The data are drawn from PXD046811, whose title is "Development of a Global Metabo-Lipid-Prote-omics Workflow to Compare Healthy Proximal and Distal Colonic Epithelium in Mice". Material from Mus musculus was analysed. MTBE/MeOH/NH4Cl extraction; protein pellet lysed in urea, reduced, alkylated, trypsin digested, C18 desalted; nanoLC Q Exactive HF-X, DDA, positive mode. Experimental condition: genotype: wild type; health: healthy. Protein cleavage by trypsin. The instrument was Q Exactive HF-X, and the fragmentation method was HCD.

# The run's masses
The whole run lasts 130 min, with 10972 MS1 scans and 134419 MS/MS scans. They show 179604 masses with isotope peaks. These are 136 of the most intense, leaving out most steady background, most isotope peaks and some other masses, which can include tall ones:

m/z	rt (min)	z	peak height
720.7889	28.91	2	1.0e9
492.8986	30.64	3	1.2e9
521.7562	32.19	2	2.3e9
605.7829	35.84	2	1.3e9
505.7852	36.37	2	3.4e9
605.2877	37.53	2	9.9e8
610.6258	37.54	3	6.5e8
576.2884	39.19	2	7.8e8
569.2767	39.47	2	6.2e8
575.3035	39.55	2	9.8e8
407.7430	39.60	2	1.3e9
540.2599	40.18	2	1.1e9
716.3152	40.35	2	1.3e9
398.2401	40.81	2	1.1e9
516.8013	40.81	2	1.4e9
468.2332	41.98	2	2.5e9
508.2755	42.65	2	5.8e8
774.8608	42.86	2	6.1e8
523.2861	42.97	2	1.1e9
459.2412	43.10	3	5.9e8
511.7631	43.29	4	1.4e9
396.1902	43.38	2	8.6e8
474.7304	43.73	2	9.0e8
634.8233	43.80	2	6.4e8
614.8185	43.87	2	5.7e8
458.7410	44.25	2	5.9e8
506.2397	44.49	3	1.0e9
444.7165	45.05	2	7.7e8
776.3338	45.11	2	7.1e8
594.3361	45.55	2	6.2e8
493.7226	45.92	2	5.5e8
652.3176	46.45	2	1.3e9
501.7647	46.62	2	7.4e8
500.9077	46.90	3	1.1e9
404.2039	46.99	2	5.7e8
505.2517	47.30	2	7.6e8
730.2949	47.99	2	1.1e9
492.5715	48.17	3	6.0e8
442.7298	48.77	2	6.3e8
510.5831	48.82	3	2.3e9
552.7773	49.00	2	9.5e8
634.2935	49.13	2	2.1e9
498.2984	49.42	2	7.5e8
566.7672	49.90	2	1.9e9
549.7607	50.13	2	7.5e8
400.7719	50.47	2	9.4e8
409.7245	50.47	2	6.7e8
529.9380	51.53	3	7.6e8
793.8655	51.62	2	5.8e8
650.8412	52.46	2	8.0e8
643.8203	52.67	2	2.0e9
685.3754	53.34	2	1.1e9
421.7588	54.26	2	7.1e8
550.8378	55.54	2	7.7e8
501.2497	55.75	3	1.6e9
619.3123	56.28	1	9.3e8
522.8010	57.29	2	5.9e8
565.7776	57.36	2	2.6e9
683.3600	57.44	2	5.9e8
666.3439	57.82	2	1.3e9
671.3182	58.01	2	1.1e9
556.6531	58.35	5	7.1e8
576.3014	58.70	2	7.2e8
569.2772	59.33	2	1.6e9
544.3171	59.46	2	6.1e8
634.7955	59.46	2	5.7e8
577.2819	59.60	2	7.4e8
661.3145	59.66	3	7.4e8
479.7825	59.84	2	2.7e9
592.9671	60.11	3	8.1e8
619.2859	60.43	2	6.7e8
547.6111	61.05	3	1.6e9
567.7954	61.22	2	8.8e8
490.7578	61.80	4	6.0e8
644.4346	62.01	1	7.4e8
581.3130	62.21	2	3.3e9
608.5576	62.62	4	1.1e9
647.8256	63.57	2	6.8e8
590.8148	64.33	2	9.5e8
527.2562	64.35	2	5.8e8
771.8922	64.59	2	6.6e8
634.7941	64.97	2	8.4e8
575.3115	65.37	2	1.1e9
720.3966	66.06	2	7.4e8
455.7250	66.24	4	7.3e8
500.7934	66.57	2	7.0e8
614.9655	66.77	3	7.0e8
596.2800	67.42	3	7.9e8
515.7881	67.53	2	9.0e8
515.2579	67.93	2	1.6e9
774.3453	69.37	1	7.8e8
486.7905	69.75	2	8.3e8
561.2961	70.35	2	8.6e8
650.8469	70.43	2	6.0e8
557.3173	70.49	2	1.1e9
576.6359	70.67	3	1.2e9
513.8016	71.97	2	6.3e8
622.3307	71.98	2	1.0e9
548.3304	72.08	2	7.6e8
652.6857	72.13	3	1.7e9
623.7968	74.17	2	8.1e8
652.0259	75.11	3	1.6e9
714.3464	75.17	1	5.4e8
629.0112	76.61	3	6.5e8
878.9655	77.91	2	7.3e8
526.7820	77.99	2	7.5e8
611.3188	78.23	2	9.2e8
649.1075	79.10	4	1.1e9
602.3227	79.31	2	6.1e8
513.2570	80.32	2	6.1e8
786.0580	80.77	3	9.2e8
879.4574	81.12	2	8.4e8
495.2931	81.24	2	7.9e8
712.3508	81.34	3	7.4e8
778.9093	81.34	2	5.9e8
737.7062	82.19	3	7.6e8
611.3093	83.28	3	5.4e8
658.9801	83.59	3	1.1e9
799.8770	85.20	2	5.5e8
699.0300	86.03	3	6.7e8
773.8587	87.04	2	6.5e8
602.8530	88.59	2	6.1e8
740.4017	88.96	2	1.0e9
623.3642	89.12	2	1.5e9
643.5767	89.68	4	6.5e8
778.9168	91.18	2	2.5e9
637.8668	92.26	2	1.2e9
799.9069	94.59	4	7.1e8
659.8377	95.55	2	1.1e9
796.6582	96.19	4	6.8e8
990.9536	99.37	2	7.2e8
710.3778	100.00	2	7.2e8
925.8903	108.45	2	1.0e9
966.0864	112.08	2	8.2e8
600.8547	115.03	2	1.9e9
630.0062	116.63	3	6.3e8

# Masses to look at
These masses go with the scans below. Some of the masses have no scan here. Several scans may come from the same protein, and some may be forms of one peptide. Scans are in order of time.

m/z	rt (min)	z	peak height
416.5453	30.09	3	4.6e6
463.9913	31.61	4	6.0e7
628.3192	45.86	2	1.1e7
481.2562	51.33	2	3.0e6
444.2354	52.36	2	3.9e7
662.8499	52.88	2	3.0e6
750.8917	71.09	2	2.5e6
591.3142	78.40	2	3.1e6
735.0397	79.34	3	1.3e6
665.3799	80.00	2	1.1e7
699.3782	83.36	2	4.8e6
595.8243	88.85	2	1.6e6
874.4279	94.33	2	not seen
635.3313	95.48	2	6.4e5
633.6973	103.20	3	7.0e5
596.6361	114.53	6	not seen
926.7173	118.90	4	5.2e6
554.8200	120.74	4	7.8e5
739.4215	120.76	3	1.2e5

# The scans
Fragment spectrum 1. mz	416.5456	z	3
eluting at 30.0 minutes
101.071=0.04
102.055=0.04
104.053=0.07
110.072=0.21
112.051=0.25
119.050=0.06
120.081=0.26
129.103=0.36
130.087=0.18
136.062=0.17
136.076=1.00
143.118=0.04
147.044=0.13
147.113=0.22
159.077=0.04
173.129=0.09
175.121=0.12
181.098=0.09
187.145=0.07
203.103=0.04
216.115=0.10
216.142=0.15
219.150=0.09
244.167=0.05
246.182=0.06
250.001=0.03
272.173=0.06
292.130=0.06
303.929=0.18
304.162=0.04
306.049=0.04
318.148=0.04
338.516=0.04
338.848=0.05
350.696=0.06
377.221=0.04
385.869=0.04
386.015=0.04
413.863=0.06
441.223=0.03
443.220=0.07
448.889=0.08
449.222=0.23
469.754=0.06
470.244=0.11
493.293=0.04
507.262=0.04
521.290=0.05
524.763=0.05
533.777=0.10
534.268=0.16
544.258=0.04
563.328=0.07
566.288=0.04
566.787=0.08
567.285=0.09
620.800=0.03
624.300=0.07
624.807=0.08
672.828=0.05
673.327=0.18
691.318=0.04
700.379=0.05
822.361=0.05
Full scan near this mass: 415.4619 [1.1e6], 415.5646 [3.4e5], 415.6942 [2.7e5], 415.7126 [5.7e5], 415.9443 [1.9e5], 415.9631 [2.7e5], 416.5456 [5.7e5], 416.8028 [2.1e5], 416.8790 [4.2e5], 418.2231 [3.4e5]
Peptide: YQQQHSVMVK
Assignment confidence: near certain
Competing matches: none close
Fragment annotation: [(101.071, "imm. Q"), (104.053, "imm. M"), (110.072, "imm. H"), (129.103, "y1-H2O"), (130.087, "y1-NH3"), (136.076, "imm. Y"), (147.113, "y1"), (246.182, "y2"), (292.130, "b2"), (318.148, "internal SVM"), (350.696, "y6^2"), (377.221, "y3"), (469.754, "y8-H2O^2"), (470.244, "y8-NH3^2"), (533.777, "y9-H2O^2"), (534.268, "y9-NH3^2"), (563.328, "y5"), (700.379, "y6")]

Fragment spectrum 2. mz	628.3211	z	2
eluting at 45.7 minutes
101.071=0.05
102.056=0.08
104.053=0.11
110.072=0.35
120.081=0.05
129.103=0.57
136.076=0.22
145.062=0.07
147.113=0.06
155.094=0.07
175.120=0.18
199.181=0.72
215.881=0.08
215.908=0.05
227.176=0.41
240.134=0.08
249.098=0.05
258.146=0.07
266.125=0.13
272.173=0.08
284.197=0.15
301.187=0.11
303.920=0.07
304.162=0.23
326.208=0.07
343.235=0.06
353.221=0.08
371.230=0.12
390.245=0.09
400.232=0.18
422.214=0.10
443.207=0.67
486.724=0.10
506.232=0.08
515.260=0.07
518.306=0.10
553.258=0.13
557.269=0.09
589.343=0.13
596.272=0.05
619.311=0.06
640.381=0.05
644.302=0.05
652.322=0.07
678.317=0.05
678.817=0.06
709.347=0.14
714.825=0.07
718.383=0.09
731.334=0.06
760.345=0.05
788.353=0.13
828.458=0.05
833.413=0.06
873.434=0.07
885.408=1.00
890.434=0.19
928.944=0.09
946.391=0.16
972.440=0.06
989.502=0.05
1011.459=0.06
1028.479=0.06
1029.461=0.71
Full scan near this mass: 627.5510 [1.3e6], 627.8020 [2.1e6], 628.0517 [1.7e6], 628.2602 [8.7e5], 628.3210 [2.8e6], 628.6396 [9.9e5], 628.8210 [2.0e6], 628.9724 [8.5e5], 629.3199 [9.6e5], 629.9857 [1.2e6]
Peptide: LLGSPGSEDGAPR
Assignment confidence: near certain
Competing matches: none close
Fragment annotation: [(102.056, "imm. E"), (145.062, "internal GS"), (175.120, "y1"), (199.181, "a2"), (227.176, "b2"), (240.134, "internal LGS-H2O"), (258.146, "internal LGS"), (272.173, "y2"), (284.197, "b3"), (343.235, "a4"), (353.221, "b4-H2O"), (371.230, "b4"), (400.232, "y4"), (443.207, "y9^2"), (486.724, "y10^2"), (506.232, "y11-H2O^2"), (515.260, "y5"), (619.311, "precursor-H2O^2"), (644.302, "y6"), (731.334, "y7"), (788.353, "y8"), (885.408, "y9"), (972.440, "y10"), (1011.459, "y11-H2O"), (1029.461, "y11")]
Likely also present: HQGVMVGMGQKDSYVGDEAQSKR, charge 4, m/z 627.56; its peaks: b2 266.125, y3 390.245, b4 422.214, y4 518.306, b5 553.258, y5 589.343, b6 652.322, b7 709.347, y6 718.383, y7 833.413, y8 890.434, y9 989.502

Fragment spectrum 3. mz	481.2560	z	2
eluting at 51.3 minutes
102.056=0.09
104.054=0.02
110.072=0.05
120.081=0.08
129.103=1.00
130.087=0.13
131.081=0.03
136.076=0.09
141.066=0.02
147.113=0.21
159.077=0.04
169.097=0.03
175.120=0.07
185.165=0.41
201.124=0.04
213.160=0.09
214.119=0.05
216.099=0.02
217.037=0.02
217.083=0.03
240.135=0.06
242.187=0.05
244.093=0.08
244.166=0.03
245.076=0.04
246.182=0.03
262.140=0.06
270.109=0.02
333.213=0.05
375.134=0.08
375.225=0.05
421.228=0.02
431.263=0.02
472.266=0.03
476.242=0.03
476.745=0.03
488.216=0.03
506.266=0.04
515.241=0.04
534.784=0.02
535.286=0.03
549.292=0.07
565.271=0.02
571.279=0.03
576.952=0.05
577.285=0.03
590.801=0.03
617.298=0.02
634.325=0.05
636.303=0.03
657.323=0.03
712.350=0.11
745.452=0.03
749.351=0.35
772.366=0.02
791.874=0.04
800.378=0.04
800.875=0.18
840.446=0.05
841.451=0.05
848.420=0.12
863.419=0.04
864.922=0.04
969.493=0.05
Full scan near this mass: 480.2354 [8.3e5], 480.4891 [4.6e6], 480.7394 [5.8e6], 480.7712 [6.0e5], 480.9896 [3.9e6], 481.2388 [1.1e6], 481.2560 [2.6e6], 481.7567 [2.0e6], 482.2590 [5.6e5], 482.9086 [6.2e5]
Peptide: LVDQMIDK
Assignment confidence: near certain
Competing matches: none close
Fragment annotation: [(104.054, "imm. M"), (129.103, "y1-H2O"), (130.087, "y1-NH3"), (147.113, "y1"), (185.165, "a2"), (213.160, "b2"), (262.140, "y2"), (375.134, "internal DQM"), (375.225, "y3"), (488.216, "internal DQMI"), (506.266, "y4"), (617.298, "y5-NH3"), (634.325, "y5"), (749.351, "y6"), (848.420, "y7")]

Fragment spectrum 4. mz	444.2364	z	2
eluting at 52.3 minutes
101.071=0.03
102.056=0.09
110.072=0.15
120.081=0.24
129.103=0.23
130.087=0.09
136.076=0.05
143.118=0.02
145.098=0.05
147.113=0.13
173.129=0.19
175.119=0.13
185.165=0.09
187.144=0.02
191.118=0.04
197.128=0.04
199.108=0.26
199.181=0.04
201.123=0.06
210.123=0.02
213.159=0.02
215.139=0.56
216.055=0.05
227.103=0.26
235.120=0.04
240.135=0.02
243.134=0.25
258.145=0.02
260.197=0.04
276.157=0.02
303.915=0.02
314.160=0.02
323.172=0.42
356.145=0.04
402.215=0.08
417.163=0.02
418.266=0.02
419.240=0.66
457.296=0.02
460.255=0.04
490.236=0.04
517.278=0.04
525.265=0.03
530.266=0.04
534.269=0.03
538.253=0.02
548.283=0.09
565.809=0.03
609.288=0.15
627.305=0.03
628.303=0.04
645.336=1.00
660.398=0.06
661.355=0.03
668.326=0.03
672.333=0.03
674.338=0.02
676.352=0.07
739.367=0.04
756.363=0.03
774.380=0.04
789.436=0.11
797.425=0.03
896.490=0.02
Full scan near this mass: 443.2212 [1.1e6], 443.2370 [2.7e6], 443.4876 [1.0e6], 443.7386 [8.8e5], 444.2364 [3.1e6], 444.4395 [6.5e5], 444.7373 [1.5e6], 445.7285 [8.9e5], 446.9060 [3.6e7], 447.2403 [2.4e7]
Peptide: IEPEPFR
Assignment confidence: near certain
Competing matches: none close
Fragment annotation: [(102.056, "imm. E"), (120.081, "imm. F"), (175.119, "y1"), (199.108, "internal EP-CO"), (215.139, "a2"), (227.103, "internal EP"), (243.134, "b2"), (323.172, "y5^2"), (356.145, "internal EPE"), (402.215, "y3-NH3"), (419.240, "y3"), (548.283, "y4"), (628.303, "y5-NH3"), (645.336, "y5"), (756.363, "y6-H2O"), (774.380, "y6")]

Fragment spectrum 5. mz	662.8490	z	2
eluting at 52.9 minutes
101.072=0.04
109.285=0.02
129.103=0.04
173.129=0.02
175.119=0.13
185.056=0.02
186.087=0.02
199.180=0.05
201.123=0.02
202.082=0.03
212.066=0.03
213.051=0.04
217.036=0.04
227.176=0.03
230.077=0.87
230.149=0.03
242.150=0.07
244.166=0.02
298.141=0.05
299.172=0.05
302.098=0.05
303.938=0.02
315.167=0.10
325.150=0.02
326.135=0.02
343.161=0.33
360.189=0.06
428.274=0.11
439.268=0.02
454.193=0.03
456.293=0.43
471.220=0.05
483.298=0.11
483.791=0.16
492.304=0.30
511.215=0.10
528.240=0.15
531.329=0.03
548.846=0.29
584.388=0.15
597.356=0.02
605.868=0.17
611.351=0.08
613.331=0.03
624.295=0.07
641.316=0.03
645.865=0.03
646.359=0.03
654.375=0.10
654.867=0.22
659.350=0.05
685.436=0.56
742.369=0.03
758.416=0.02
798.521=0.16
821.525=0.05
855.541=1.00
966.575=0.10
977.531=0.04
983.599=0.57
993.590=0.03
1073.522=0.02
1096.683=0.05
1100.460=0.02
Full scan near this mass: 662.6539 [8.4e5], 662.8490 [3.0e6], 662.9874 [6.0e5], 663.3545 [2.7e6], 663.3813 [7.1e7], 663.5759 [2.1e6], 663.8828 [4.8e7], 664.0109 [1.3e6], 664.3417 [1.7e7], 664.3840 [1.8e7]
Peptide: DDAMAPGPVKVPK
Assignment confidence: very likely
Competing matches: none close
Fragment annotation: [(129.103, "y1-H2O"), (213.051, "b2-H2O"), (244.166, "y2"), (302.098, "b3"), (821.525, "y8")]

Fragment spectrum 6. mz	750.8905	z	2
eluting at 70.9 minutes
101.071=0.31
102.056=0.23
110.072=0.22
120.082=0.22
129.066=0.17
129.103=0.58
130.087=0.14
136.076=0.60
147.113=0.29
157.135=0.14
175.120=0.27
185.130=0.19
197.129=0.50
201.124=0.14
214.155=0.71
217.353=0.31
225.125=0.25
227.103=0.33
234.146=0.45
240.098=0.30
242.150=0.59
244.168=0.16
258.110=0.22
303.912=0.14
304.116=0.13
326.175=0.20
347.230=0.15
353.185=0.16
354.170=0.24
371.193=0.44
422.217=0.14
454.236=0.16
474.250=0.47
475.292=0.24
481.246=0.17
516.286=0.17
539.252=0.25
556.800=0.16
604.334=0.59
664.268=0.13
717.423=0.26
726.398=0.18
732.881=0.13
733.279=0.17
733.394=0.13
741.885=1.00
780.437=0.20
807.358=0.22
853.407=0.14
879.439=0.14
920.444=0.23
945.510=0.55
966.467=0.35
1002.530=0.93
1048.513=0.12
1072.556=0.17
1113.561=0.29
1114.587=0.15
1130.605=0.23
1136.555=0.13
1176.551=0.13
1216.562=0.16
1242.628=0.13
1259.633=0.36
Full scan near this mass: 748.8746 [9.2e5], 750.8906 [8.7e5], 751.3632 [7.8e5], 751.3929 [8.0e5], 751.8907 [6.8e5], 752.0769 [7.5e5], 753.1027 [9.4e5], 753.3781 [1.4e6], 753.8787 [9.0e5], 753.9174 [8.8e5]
Peptide: QLEQGPMIEQLSK
Assignment confidence: near certain
Competing matches: none close
Fragment annotation: [(101.071, "a1"), (102.056, "imm. E"), (129.103, "y1-H2O"), (130.087, "y1-NH3"), (147.113, "y1"), (201.124, "internal LS"), (214.155, "a2"), (225.125, "b2-NH3"), (234.146, "y2"), (240.098, "internal EQ-H2O"), (242.150, "b2"), (258.110, "internal EQ"), (347.230, "y3"), (353.185, "b3-H2O"), (354.170, "b3-NH3"), (371.193, "b3"), (475.292, "y4"), (481.246, "b4-H2O"), (539.252, "b5-NH3"), (556.800, "y10-H2O^2"), (604.334, "y5"), (717.423, "y6"), (741.885, "precursor-H2O^2"), (879.439, "b8-H2O"), (945.510, "y8"), (1002.530, "y9"), (1113.561, "y10-NH3"), (1136.555, "b10-H2O"), (1259.633, "y11")]

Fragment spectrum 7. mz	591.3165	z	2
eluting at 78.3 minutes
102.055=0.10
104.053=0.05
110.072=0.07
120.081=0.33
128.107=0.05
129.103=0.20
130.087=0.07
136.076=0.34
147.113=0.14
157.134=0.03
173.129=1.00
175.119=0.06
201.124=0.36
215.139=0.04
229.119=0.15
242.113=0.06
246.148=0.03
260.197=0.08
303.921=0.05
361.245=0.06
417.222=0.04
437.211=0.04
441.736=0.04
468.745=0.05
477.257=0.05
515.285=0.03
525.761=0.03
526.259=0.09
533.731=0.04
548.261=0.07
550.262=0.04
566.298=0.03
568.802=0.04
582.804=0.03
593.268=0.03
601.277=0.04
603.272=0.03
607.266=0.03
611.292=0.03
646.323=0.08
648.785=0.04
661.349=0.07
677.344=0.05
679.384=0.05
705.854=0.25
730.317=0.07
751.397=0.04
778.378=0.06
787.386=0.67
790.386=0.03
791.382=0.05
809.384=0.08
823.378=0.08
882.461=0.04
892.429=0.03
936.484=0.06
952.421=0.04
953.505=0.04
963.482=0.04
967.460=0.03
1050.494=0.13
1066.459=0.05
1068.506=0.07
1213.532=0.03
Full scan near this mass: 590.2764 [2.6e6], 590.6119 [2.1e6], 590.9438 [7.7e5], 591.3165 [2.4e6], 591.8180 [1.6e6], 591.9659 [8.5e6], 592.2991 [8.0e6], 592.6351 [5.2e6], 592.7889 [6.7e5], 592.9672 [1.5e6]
Peptide: DLAHKLEENL
Assignment confidence: very likely
Competing matches: none close
Fragment annotation: [(102.055, "imm. E"), (110.072, "imm. H"), (201.124, "a2"), (229.119, "b2"), (246.148, "y2"), (437.211, "b4"), (441.736, "y7^2"), (468.745, "b8^2"), (477.257, "y8^2"), (525.761, "b9^2"), (582.804, "precursor-NH3^2"), (882.461, "y7"), (936.484, "b8"), (953.505, "y8")]
Likely also present: RMSPEEFTEIMNQR, charge 3, m/z 589.94; its peaks: y1 175.119, y3 417.222, y4 548.261, b5 601.277, y5 661.349, b6 730.317, y6 790.386

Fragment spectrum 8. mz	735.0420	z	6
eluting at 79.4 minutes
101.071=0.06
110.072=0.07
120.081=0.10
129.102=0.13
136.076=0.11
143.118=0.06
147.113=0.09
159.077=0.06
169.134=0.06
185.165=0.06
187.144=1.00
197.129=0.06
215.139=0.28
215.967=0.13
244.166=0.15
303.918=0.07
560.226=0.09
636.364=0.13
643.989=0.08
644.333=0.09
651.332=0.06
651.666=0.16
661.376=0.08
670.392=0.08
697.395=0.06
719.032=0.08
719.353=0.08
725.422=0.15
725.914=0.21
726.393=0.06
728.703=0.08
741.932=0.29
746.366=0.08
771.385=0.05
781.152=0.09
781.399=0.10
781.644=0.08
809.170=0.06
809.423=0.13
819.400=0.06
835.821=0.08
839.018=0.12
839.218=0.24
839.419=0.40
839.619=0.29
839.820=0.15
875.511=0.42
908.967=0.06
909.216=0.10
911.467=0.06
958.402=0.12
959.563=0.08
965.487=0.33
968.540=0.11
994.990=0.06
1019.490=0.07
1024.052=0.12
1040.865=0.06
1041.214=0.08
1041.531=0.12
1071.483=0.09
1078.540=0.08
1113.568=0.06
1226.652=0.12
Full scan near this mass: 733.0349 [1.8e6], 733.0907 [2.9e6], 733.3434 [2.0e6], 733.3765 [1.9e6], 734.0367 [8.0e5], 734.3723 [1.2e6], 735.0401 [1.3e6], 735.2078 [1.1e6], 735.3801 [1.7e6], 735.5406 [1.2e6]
Peptide: TIVC(cam)YHPSVDIPYEHTKPIPQPDLLHNNEETHEQILK
Assignment confidence: toss-up
Competing matches: none close
Fragment annotation: [(101.071, "imm. Q"), (110.072, "imm. H"), (129.102, "y1-H2O"), (136.076, "imm. Y"), (147.113, "y1"), (187.144, "y3^2"), (197.129, "b2-H2O"), (215.139, "b2"), (560.226, "internal VC(cam)YH"), (643.989, "y16^3"), (719.032, "y18^3"), (746.366, "y12^2"), (965.487, "y16^2"), (1040.865, "y26^3")]

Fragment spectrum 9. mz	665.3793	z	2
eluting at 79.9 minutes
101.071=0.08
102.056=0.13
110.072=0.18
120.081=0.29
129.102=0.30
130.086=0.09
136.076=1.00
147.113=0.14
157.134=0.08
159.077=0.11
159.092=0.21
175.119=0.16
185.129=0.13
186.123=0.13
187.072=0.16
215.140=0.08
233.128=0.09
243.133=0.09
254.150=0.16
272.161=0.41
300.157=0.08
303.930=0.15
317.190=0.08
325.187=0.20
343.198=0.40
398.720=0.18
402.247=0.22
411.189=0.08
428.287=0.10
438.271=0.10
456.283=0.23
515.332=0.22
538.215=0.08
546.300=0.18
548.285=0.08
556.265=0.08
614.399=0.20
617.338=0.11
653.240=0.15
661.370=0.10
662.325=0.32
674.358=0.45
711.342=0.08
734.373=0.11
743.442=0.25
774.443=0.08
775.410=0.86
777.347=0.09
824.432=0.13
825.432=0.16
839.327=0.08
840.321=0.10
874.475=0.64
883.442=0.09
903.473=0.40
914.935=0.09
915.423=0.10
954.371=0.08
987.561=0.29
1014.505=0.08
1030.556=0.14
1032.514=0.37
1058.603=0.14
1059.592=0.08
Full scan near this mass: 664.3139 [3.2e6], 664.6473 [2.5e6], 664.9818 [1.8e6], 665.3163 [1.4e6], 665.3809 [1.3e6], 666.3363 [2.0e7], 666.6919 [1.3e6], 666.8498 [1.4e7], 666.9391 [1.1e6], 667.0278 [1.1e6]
Peptide: SALALVTGAGSGIGR
Assignment confidence: near certain
Competing matches: none close
Fragment annotation: [(159.077, "b2"), (175.119, "y1"), (254.150, "b3-H2O"), (272.161, "b3"), (325.187, "b4-H2O"), (343.198, "b4"), (402.247, "y4"), (428.287, "a5"), (438.271, "b5-H2O"), (456.283, "b5"), (546.300, "y6"), (617.338, "y7"), (674.358, "y8"), (775.410, "y9"), (874.475, "y10"), (987.561, "y11"), (1058.603, "y12")]

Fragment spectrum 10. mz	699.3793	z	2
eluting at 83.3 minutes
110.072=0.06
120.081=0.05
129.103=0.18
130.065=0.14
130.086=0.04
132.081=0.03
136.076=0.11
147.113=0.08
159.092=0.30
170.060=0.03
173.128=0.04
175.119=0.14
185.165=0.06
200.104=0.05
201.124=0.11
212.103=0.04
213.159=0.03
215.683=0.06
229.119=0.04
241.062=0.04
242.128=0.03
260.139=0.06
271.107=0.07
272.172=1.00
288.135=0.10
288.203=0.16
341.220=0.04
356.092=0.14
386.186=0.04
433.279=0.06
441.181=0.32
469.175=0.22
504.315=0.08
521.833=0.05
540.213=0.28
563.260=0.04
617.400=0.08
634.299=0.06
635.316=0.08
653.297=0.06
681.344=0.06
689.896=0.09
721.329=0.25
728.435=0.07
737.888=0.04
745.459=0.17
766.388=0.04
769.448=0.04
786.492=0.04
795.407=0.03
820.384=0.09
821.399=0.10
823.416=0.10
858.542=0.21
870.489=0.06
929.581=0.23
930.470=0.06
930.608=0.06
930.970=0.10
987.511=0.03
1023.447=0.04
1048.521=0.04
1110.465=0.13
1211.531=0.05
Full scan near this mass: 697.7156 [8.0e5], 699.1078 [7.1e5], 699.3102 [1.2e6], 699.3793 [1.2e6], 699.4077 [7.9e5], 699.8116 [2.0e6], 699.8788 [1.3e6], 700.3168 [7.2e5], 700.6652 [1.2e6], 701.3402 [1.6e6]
Peptide: C(pyrocam)PDIAIQLAGTKK
Assignment confidence: likely
Competing matches: none close
Fragment annotation: [(129.103, "y1-H2O"), (130.086, "y1-NH3"), (147.113, "y1"), (241.062, "b2"), (356.092, "b3"), (433.279, "y4"), (441.181, "a4"), (469.175, "b4"), (504.315, "y5"), (521.833, "y10^2"), (540.213, "b5"), (617.400, "y6"), (653.297, "b6"), (728.435, "y7-NH3"), (745.459, "y7"), (858.542, "y8"), (929.581, "y9")]

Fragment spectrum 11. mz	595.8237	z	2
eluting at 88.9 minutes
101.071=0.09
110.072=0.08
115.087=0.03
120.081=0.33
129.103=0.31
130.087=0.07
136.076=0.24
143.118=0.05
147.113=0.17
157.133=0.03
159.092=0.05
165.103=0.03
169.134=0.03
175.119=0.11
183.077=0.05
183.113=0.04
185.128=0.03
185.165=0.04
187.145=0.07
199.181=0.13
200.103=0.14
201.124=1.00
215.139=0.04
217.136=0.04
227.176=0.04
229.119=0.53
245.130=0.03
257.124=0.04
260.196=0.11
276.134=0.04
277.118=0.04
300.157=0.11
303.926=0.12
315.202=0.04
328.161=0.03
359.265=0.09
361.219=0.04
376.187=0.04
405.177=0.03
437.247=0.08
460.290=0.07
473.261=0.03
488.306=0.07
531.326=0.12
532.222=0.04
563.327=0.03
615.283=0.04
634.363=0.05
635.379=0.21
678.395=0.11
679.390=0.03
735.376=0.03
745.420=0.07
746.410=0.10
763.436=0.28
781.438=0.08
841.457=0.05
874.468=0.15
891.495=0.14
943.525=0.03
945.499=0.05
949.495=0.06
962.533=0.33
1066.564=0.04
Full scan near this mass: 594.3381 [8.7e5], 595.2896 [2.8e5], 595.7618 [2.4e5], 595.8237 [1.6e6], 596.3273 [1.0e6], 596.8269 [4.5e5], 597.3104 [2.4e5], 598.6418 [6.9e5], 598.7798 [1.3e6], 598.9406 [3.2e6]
Peptide: DLAQQFEVLK
Assignment confidence: near certain
Competing matches: none close
Fragment annotation: [(101.071, "imm. Q"), (120.081, "imm. F"), (129.103, "y1-H2O"), (130.087, "y1-NH3"), (147.113, "y1"), (157.133, "internal LA-CO"), (185.128, "internal LA"), (200.103, "internal AQ"), (201.124, "a2"), (229.119, "b2"), (257.124, "internal QQ"), (260.196, "y2"), (276.134, "internal QF"), (277.118, "internal FE"), (300.157, "b3"), (328.161, "internal AQQ"), (359.265, "y3"), (376.187, "internal FEV"), (405.177, "internal QFE"), (437.247, "y7-H2O^2"), (473.261, "y8-NH3^2"), (488.306, "y4"), (635.379, "y5"), (745.420, "y6-H2O"), (746.410, "y6-NH3"), (763.436, "y6"), (874.468, "y7-NH3"), (891.495, "y7"), (945.499, "y8-NH3"), (962.533, "y8")]

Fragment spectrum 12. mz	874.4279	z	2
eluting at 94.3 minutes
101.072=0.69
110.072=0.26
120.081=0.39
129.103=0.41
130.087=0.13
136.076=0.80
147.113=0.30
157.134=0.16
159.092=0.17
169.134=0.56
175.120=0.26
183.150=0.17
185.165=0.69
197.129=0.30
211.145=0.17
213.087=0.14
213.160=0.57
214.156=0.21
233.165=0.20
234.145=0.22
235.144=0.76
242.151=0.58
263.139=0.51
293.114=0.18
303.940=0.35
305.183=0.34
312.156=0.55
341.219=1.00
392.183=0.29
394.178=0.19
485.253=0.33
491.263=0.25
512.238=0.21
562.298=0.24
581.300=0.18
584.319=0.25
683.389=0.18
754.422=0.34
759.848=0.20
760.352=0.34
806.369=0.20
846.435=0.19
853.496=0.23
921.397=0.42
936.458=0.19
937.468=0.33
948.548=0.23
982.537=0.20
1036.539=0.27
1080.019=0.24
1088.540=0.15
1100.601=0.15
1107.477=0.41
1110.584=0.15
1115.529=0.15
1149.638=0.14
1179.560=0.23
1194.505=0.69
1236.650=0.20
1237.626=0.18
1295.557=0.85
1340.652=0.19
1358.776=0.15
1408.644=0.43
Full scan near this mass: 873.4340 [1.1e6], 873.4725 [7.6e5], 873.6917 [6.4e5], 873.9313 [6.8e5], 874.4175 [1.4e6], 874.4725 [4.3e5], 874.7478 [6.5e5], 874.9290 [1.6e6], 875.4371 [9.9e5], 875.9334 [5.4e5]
Peptide: LFM(ox)DDQEVAVVYFR
Assignment confidence: very likely
Competing matches: none close
Fragment annotation: [(101.072, "imm. Q"), (120.081, "imm. F"), (136.076, "imm. Y"), (175.120, "y1"), (233.165, "a2"), (485.253, "y3"), (584.319, "y4"), (683.389, "y5"), (754.422, "y6"), (853.496, "y7"), (982.537, "y8"), (1110.584, "y9"), (1340.652, "y11"), (1408.644, "b12-H2O")]
Likely also present: VLQLTSWDEDAWASK, charge 2, m/z 874.93; its peaks: y1 147.113, b2 213.160, y2 234.145, y3 305.183, b3 341.219, y4 491.263, y5 562.298, y7 806.369, y8 921.397, y9 1107.477, y10 1194.505, y11 1295.557

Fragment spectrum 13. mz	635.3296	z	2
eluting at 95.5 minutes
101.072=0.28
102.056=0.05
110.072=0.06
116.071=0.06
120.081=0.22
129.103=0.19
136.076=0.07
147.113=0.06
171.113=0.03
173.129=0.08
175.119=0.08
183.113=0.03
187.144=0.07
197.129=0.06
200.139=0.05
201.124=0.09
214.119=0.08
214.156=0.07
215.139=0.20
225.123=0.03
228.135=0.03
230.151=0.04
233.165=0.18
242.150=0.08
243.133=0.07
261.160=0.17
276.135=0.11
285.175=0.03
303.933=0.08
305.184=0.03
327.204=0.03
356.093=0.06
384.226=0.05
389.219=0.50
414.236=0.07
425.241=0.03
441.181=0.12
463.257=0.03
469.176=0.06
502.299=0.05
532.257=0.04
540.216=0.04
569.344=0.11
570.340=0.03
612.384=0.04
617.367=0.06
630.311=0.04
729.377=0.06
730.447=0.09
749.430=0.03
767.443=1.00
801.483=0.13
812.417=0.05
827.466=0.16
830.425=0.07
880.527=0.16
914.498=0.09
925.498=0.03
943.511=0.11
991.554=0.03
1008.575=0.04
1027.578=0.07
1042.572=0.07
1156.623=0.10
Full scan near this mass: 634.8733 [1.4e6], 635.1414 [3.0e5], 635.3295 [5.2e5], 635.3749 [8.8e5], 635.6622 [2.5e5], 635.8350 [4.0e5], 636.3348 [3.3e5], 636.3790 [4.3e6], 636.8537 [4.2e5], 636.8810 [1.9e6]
Peptide: C(pyrocam)PDIAIQLAGTK
Assignment confidence: toss-up
Competing matches: none close
Fragment annotation: [(101.072, "imm. Q"), (129.103, "y1-H2O"), (147.113, "y1"), (230.151, "y2-H2O"), (305.184, "y3"), (356.093, "b3"), (441.181, "a4"), (469.176, "b4"), (540.216, "b5"), (617.367, "y6"), (730.447, "y7"), (801.483, "y8")]

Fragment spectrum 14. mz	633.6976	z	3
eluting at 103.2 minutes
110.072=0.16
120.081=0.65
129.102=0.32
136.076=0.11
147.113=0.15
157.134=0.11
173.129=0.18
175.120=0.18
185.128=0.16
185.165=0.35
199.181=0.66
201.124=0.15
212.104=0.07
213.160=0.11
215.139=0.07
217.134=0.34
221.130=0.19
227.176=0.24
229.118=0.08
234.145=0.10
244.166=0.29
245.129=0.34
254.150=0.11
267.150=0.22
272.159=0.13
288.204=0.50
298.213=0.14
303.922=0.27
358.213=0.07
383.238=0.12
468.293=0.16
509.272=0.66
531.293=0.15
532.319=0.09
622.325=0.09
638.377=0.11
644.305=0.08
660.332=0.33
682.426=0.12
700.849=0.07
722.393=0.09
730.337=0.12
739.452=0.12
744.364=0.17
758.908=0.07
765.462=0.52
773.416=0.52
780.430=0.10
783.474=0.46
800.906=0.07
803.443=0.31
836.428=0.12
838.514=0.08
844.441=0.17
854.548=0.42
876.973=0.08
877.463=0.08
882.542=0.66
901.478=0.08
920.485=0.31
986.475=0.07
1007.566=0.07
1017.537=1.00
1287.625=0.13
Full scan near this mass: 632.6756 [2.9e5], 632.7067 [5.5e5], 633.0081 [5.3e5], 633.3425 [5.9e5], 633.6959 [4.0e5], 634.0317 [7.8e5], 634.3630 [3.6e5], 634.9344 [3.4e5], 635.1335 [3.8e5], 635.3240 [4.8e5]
Peptide: IREIGLTVPFLEQDLR
Assignment confidence: near certain
Competing matches: none close
Fragment annotation: [(120.081, "imm. F"), (173.129, "internal TV-CO"), (175.120, "y1"), (201.124, "internal TV"), (215.139, "internal LT"), (217.134, "internal PF-CO"), (229.118, "internal DL"), (245.129, "internal PF"), (254.150, "internal GLT-H2O"), (272.159, "internal GLT"), (288.204, "y2"), (358.213, "internal PFL"), (383.238, "b7-H2O^2"), (509.272, "y8^2"), (531.293, "y4"), (660.332, "y5"), (682.426, "b6"), (730.337, "internal PFLEQD"), (765.462, "b7-H2O"), (773.416, "y6"), (783.474, "b7"), (854.548, "a8"), (882.542, "b8"), (920.485, "y7"), (1017.537, "y8")]

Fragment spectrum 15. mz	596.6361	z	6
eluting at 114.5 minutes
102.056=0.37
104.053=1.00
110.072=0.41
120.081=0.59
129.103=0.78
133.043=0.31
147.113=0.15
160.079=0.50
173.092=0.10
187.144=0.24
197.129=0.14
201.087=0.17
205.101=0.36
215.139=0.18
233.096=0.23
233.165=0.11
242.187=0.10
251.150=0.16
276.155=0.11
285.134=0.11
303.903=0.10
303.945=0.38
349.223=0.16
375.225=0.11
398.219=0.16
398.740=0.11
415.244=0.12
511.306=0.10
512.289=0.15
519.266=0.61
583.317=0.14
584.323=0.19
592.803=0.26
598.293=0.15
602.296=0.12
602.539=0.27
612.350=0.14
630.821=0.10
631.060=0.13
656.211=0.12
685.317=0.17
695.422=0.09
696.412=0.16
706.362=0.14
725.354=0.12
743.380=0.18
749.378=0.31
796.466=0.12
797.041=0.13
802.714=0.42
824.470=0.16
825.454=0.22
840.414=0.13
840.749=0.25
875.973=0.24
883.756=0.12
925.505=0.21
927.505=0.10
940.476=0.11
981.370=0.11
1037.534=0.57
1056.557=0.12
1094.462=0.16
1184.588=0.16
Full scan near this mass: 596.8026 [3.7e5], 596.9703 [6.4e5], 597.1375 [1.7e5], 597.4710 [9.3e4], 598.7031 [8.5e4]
Peptide: MTLLHFLAELC(cam)ENDHPEVLKFPDELAHVEK
Assignment confidence: near certain
Competing matches: none close
Fragment annotation: [(102.056, "imm. E"), (104.053, "imm. M"), (110.072, "imm. H"), (120.081, "imm. F"), (129.103, "y1-H2O"), (133.043, "imm. C(cam)"), (147.113, "y1"), (173.092, "internal AE-CO"), (187.144, "internal TL-CO"), (197.129, "internal TL-H2O"), (201.087, "internal AE"), (205.101, "a2"), (215.139, "internal TL"), (233.096, "b2"), (242.187, "internal LK"), (251.150, "internal LH"), (276.155, "y2"), (285.134, "internal HF"), (375.225, "y3"), (398.219, "internal LHF"), (511.306, "internal LLHF"), (512.289, "y4"), (519.266, "y9^2"), (583.317, "y5"), (584.323, "y15^3"), (592.803, "y10^2"), (696.412, "y6"), (706.362, "y18^3"), (743.380, "b6"), (749.378, "y19^3"), (802.714, "y20^3"), (825.454, "y7"), (840.414, "y21^3"), (840.749, "y21^3+i"), (875.973, "y15^2"), (927.505, "b8"), (940.476, "y8"), (1037.534, "y9"), (1056.557, "b9"), (1184.588, "y10")]

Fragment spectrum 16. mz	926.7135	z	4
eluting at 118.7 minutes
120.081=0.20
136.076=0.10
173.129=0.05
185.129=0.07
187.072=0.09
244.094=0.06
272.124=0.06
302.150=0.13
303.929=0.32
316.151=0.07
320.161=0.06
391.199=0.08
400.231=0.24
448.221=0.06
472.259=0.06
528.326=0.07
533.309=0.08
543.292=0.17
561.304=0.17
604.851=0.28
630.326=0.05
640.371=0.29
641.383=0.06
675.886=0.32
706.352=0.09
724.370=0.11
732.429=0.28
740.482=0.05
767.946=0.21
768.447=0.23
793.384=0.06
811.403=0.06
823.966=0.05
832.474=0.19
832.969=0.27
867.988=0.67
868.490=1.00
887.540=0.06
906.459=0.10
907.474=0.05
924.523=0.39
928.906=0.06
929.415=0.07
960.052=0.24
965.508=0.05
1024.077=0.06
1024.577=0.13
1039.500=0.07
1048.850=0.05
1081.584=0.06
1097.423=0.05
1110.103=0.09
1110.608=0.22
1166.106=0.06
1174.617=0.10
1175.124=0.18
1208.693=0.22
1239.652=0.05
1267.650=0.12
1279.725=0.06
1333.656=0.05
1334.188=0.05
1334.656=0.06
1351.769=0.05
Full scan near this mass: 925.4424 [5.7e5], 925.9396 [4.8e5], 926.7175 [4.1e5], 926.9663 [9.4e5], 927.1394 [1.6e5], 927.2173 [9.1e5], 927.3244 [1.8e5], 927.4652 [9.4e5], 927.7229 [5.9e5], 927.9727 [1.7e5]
Peptide: ATFAGLYSLDMGEEGDQAIAEALAAPSHFVLKPQR
Assignment confidence: near certain
Competing matches: none close
Fragment annotation: [(120.081, "imm. F"), (136.076, "imm. Y"), (185.129, "internal AI"), (187.072, "internal GE"), (244.094, "internal DQ"), (272.124, "internal AEA"), (302.150, "b3-H2O"), (316.151, "internal SLD"), (320.161, "b3"), (391.199, "b4"), (400.231, "y3"), (448.221, "b5"), (528.326, "y4"), (533.309, "a6"), (543.292, "b6-H2O"), (561.304, "b6"), (604.851, "y10^2"), (640.371, "y11^2"), (675.886, "y12^2"), (706.352, "b7-H2O"), (724.370, "b7"), (732.429, "y13^2"), (740.482, "y6"), (767.946, "y14^2"), (768.447, "y14^2+i"), (793.384, "b8-H2O"), (811.403, "b8"), (823.966, "y15-NH3^2"), (832.474, "y15^2"), (832.969, "y15^2+i"), (867.988, "y16^2"), (868.490, "y16^2+i"), (887.540, "y7"), (906.459, "b9-H2O"), (924.523, "y17^2"), (960.052, "y18^2"), (1024.077, "y19^2"), (1024.577, "y19^2+i"), (1039.500, "b10"), (1081.584, "y20^2"), (1110.103, "y21^2"), (1110.608, "y21^2+i"), (1166.106, "y22-NH3^2"), (1174.617, "y22^2"), (1175.124, "y22^2+i"), (1208.693, "y10"), (1267.650, "y24^2"), (1279.725, "y11")]

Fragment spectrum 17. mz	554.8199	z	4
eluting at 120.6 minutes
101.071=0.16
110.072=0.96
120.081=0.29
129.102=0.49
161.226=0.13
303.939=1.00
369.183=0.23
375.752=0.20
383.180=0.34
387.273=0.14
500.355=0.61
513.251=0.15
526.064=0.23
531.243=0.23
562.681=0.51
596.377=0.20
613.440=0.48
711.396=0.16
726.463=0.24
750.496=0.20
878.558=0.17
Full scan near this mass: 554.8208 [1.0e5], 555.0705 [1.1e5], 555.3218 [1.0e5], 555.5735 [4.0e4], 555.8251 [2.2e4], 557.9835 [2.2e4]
Peptide: DSKAEPHFLSILQHLLLVR
Assignment confidence: very likely
Competing matches: none close
Fragment annotation: [(101.071, "imm. Q"), (110.072, "imm. H"), (120.081, "imm. F"), (375.752, "y6^2"), (383.180, "b7^2"), (387.273, "y3"), (500.355, "y4"), (513.251, "b9^2"), (526.064, "y18^4"), (531.243, "b5"), (562.681, "y14^3"), (596.377, "y10^2"), (613.440, "y5"), (726.463, "y12^2"), (750.496, "y6"), (878.558, "y7")]

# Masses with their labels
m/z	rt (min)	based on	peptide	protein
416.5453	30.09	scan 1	YQQQHSVMVK	Pex19
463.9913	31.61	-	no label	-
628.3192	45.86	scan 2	LLGSPGSEDGAPR	Hsd17b8
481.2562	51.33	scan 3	LVDQMIDK	Diaph1
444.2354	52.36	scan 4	IEPEPFR	Gss
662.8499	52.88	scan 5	DDAMAPGPVKVPK	Diaph1
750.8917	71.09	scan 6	QLEQGPMIEQLSK	Mrpl42
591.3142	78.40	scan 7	DLAHKLEENL	Apol10a
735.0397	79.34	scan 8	TIVC(cam)YHPSVDIPYEHTKPIPQPDLLHNNEETHEQILK (uncertain)	Mrpl42, if the peptide is right
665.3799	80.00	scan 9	SALALVTGAGSGIGR	Hsd17b8
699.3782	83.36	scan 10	C(pyrocam)PDIAIQLAGTKK (uncertain)	Gss, if the peptide is right
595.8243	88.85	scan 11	DLAQQFEVLK	Apol10a
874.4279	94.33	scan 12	LFM(ox)DDQEVAVVYFR	Gss
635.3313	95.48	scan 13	C(pyrocam)PDIAIQLAGTK (only a guess)	Gss, if the peptide is right
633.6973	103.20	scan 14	IREIGLTVPFLEQDLR	Apol10a
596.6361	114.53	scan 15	MTLLHFLAELC(cam)ENDHPEVLKFPDELAHVEK	Diaph1
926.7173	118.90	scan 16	ATFAGLYSLDMGEEGDQAIAEALAAPSHFVLKPQR	Gss
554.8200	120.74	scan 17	DSKAEPHFLSILQHLLLVR	Diaph1
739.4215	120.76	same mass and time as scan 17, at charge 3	DSKAEPHFLSILQHLLLVR	Diaph1

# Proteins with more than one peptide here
- Scans 2 and 9: 2 peptides of (3R)-3-hydroxyacyl-CoA dehydrogenase (Hsd17b8, P50171). These scans cover residues 9-23 and 52-64 of its 259 residues.
- Scans 3, 5, 15 and 17: 4 peptides of Protein diaphanous homolog 1 (Diaph1, O08808). These scans cover residues 394-412, 455-462, 1000-1029 and 1223-1235 of its 1255 residues.
- Scans 4, 12 and 16: 3 peptides of Glutathione synthetase (Gss, P51855). These scans cover residues 254-267, 333-367 and 401-407 of its 474 residues. Scans 10 and 13 may belong here too.
- Scans 7, 11 and 14: 3 peptides of Apolipoprotein L 10A (Apol10a, Q8CCA5). These scans cover residues 271-296 and 309-318 of its 318 residues.